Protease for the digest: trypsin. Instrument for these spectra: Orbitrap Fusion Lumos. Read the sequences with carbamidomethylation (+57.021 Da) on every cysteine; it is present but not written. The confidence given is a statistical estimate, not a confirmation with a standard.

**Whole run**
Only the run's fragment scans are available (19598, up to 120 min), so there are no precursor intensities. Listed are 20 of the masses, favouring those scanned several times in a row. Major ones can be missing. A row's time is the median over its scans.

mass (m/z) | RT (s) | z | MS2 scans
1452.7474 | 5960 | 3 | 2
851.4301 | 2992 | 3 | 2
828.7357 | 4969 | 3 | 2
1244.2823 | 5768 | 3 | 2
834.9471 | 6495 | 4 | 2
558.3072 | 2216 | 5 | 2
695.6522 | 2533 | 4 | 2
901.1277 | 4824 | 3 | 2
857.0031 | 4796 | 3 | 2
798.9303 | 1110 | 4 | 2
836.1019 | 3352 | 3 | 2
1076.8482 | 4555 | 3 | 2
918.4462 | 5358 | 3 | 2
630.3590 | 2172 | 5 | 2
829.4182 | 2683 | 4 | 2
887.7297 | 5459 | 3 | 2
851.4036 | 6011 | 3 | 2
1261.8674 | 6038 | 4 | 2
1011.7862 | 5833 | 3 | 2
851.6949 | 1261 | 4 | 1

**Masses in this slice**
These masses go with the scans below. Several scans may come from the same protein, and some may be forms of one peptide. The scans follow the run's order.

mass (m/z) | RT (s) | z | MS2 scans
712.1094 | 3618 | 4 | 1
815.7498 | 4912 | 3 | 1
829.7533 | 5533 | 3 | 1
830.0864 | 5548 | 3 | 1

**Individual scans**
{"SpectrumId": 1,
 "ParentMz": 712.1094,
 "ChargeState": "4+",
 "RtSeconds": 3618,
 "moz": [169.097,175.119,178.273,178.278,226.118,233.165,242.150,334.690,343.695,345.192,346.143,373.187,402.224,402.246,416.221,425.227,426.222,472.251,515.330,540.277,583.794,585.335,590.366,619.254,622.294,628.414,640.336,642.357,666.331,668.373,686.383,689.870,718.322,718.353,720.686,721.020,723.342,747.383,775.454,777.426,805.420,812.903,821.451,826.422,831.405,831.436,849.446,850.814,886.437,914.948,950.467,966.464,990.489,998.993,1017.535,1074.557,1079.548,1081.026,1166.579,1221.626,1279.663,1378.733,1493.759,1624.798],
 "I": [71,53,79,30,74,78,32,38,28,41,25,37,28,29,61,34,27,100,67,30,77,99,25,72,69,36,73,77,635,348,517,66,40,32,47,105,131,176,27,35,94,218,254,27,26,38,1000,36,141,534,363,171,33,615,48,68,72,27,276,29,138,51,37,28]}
Plausible peptides: {"VRTDITYPAGFMDVISIDKTGENFR": "almost certain"}
Peak identities: {"169.097": "int. PA", "175.119": "y1", "226.118": "int. PAG", "334.690": "b6-H2O++", "343.695": "b6++", "346.143": "int. MDV", "373.187": "int. PAGF", "416.221": "b7-H2O++", "425.227": "b7++", "426.222": "y7++", "472.251": "b4", "540.277": "y9++", "583.794": "y10++", "585.335": "b5", "619.254": "int. PAGFMD", "622.294": "y5", "640.336": "y11++", "666.331": "y18+++", "668.373": "b6-H2O", "686.383": "b6", "689.870": "y12++", "720.686": "y19+++", "721.020": "y19+++ iso1", "723.342": "y6", "747.383": "y13++", "812.903": "y14++", "821.451": "a7", "831.436": "b7-H2O", "849.446": "b7", "886.437": "y15++", "914.948": "y16++", "950.467": "y17++", "966.464": "y8", "990.489": "y18-NH3++", "998.993": "y18++", "1017.535": "b9", "1074.557": "b10", "1079.548": "y9", "1166.579": "y10", "1221.626": "b11", "1279.663": "y11", "1378.733": "y12", "1493.759": "y13", "1624.798": "y14"}

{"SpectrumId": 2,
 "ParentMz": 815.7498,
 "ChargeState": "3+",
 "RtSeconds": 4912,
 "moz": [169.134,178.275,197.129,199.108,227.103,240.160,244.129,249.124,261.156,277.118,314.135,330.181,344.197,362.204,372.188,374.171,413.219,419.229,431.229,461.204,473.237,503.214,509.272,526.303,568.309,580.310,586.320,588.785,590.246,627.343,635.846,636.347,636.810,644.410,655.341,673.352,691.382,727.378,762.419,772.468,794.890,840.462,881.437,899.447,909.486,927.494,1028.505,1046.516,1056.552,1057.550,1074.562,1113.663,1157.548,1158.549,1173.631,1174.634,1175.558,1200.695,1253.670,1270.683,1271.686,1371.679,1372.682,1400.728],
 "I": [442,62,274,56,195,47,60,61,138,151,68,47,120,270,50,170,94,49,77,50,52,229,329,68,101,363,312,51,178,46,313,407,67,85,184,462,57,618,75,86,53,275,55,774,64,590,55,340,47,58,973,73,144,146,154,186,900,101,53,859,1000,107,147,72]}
Plausible peptides: {"KQDTISPEFEPVFSLFAFTNK": "almost certain"}
Peak identities: {"169.134": "int. PV-CO", "197.129": "int. PV", "199.108": "int. PE-CO", "227.103": "int. PE", "244.129": "y2-NH3", "249.124": "int. FT", "261.156": "y2", "277.118": "int. EF", "314.135": "int. SPE", "344.197": "a3", "362.204": "y3", "372.188": "b3", "374.171": "int. PEF", "419.229": "int. SLFA", "431.229": "int. PVFS", "461.204": "int. SPEF", "473.237": "b4", "503.214": "int. PEFE", "509.272": "y4", "568.309": "b5-H2O", "580.310": "y5", "586.320": "b5", "635.846": "y11++", "636.347": "y11++ iso1", "636.810": "b11++", "655.341": "b6-H2O", "673.352": "b6", "691.382": "int. PVFSLF", "727.378": "y6", "840.462": "y7", "881.437": "b8-H2O", "899.447": "b8", "909.486": "y8-H2O", "927.494": "y8", "1028.505": "b9-H2O", "1046.516": "b9", "1056.552": "y9-H2O", "1057.550": "y9-H2O iso1", "1074.562": "y9", "1157.548": "b10-H2O", "1158.549": "b10-H2O iso1", "1173.631": "y10", "1174.634": "y10 iso1", "1175.558": "b10", "1270.683": "y11", "1271.686": "y11 iso1", "1371.679": "b12", "1372.682": "b12 iso1"}

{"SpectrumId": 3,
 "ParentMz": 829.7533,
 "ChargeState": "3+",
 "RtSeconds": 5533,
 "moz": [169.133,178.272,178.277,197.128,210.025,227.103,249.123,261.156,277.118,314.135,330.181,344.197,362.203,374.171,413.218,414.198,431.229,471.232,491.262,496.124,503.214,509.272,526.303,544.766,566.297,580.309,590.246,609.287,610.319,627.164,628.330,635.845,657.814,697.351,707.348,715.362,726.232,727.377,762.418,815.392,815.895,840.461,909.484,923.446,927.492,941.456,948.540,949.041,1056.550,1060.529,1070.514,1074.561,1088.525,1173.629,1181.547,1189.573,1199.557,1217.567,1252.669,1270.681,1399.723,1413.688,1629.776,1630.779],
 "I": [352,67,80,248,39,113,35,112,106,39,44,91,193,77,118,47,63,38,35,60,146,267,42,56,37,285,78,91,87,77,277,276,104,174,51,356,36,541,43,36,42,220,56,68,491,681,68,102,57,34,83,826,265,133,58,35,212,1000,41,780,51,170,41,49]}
Compared with scan 2, the neutral mass is about 42.01 Da heavier. The peaks in common include that scan's y5, y6, y7, y8, y9, y10, y11 and y11++. Shifted by that mass: that scan's b3 to 414.198, b5 to 628.330, b6 to 715.362, b8 to 941.456, b9 to 1088.525.
Plausible peptides: {"[Acetyl]-KQDTISPEFEPVFSLFAFTNK": "more likely than not"}
Peak identities: {"169.133": "int. PV-CO", "197.128": "int. PV", "227.103": "int. PE", "249.123": "b4-H2O++", "261.156": "y2", "277.118": "int. EF", "314.135": "int. SPE", "344.197": "y3-H2O", "362.203": "y3", "374.171": "int. PEF", "414.198": "b3", "431.229": "int. PVFS", "471.232": "b8++", "491.262": "y4-H2O", "503.214": "int. PEFE", "509.272": "y4", "544.766": "b9++", "580.309": "y5", "609.287": "b10++", "610.319": "b5-H2O", "628.330": "b5", "635.845": "y11++", "657.814": "b11++", "697.351": "b6-H2O", "707.348": "b12++", "715.362": "b6", "727.377": "y6", "815.392": "b14-H2O++", "815.895": "b14-H2O++ iso1", "840.461": "y7", "909.484": "y8-H2O", "923.446": "b8-H2O", "927.492": "y8", "941.456": "b8", "1056.550": "y9-H2O", "1060.529": "a9", "1070.514": "b9-H2O", "1074.561": "y9", "1088.525": "b9", "1173.629": "y10", "1189.573": "a10", "1199.557": "b10-H2O", "1217.567": "b10", "1252.669": "y11-H2O", "1270.681": "y11", "1399.723": "y12", "1413.688": "b12", "1629.776": "b14-H2O", "1630.779": "b14-H2O iso1"}

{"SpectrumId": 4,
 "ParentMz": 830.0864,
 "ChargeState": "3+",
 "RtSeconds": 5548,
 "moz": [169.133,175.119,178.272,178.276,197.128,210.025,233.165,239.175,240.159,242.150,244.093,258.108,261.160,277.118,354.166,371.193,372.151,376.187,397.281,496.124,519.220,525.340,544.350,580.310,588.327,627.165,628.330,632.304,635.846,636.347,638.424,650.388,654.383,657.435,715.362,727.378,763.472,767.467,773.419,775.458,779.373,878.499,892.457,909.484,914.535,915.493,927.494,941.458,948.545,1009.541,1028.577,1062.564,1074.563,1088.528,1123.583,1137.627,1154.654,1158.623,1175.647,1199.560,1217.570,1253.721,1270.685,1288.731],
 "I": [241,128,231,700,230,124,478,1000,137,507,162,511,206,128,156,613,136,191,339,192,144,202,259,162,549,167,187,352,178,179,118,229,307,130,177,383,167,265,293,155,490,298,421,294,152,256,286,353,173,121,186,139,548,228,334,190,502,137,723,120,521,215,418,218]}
Plausible peptides: {"K[Acetyl]QDTISPEFEPVFSLFAFTNK at M+1": "about even", "[Acetyl]-KQDTISPEFEPVFSLFAFTNK at M+1": "about even"}
Peak identities for the first candidate: {"580.310": "y5", "628.330": "b5", "635.846": "y11++", "636.347": "y11++ iso1", "715.362": "b6", "727.378": "y6", "909.484": "y8-H2O", "927.494": "y8", "941.458": "b8", "1074.563": "y9", "1088.528": "b9", "1199.560": "b10-H2O", "1217.570": "b10", "1270.685": "y11"}

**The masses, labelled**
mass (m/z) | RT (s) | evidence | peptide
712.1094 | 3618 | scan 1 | VRTDITYPAGFMDVISIDKTGENFR
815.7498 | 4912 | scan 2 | KQDTISPEFEPVFSLFAFTNK
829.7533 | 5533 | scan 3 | [Acetyl]-KQDTISPEFEPVFSLFAFTNK (uncertain)
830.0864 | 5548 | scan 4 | K[Acetyl]QDTISPEFEPVFSLFAFTNK at M+1 (site uncertain)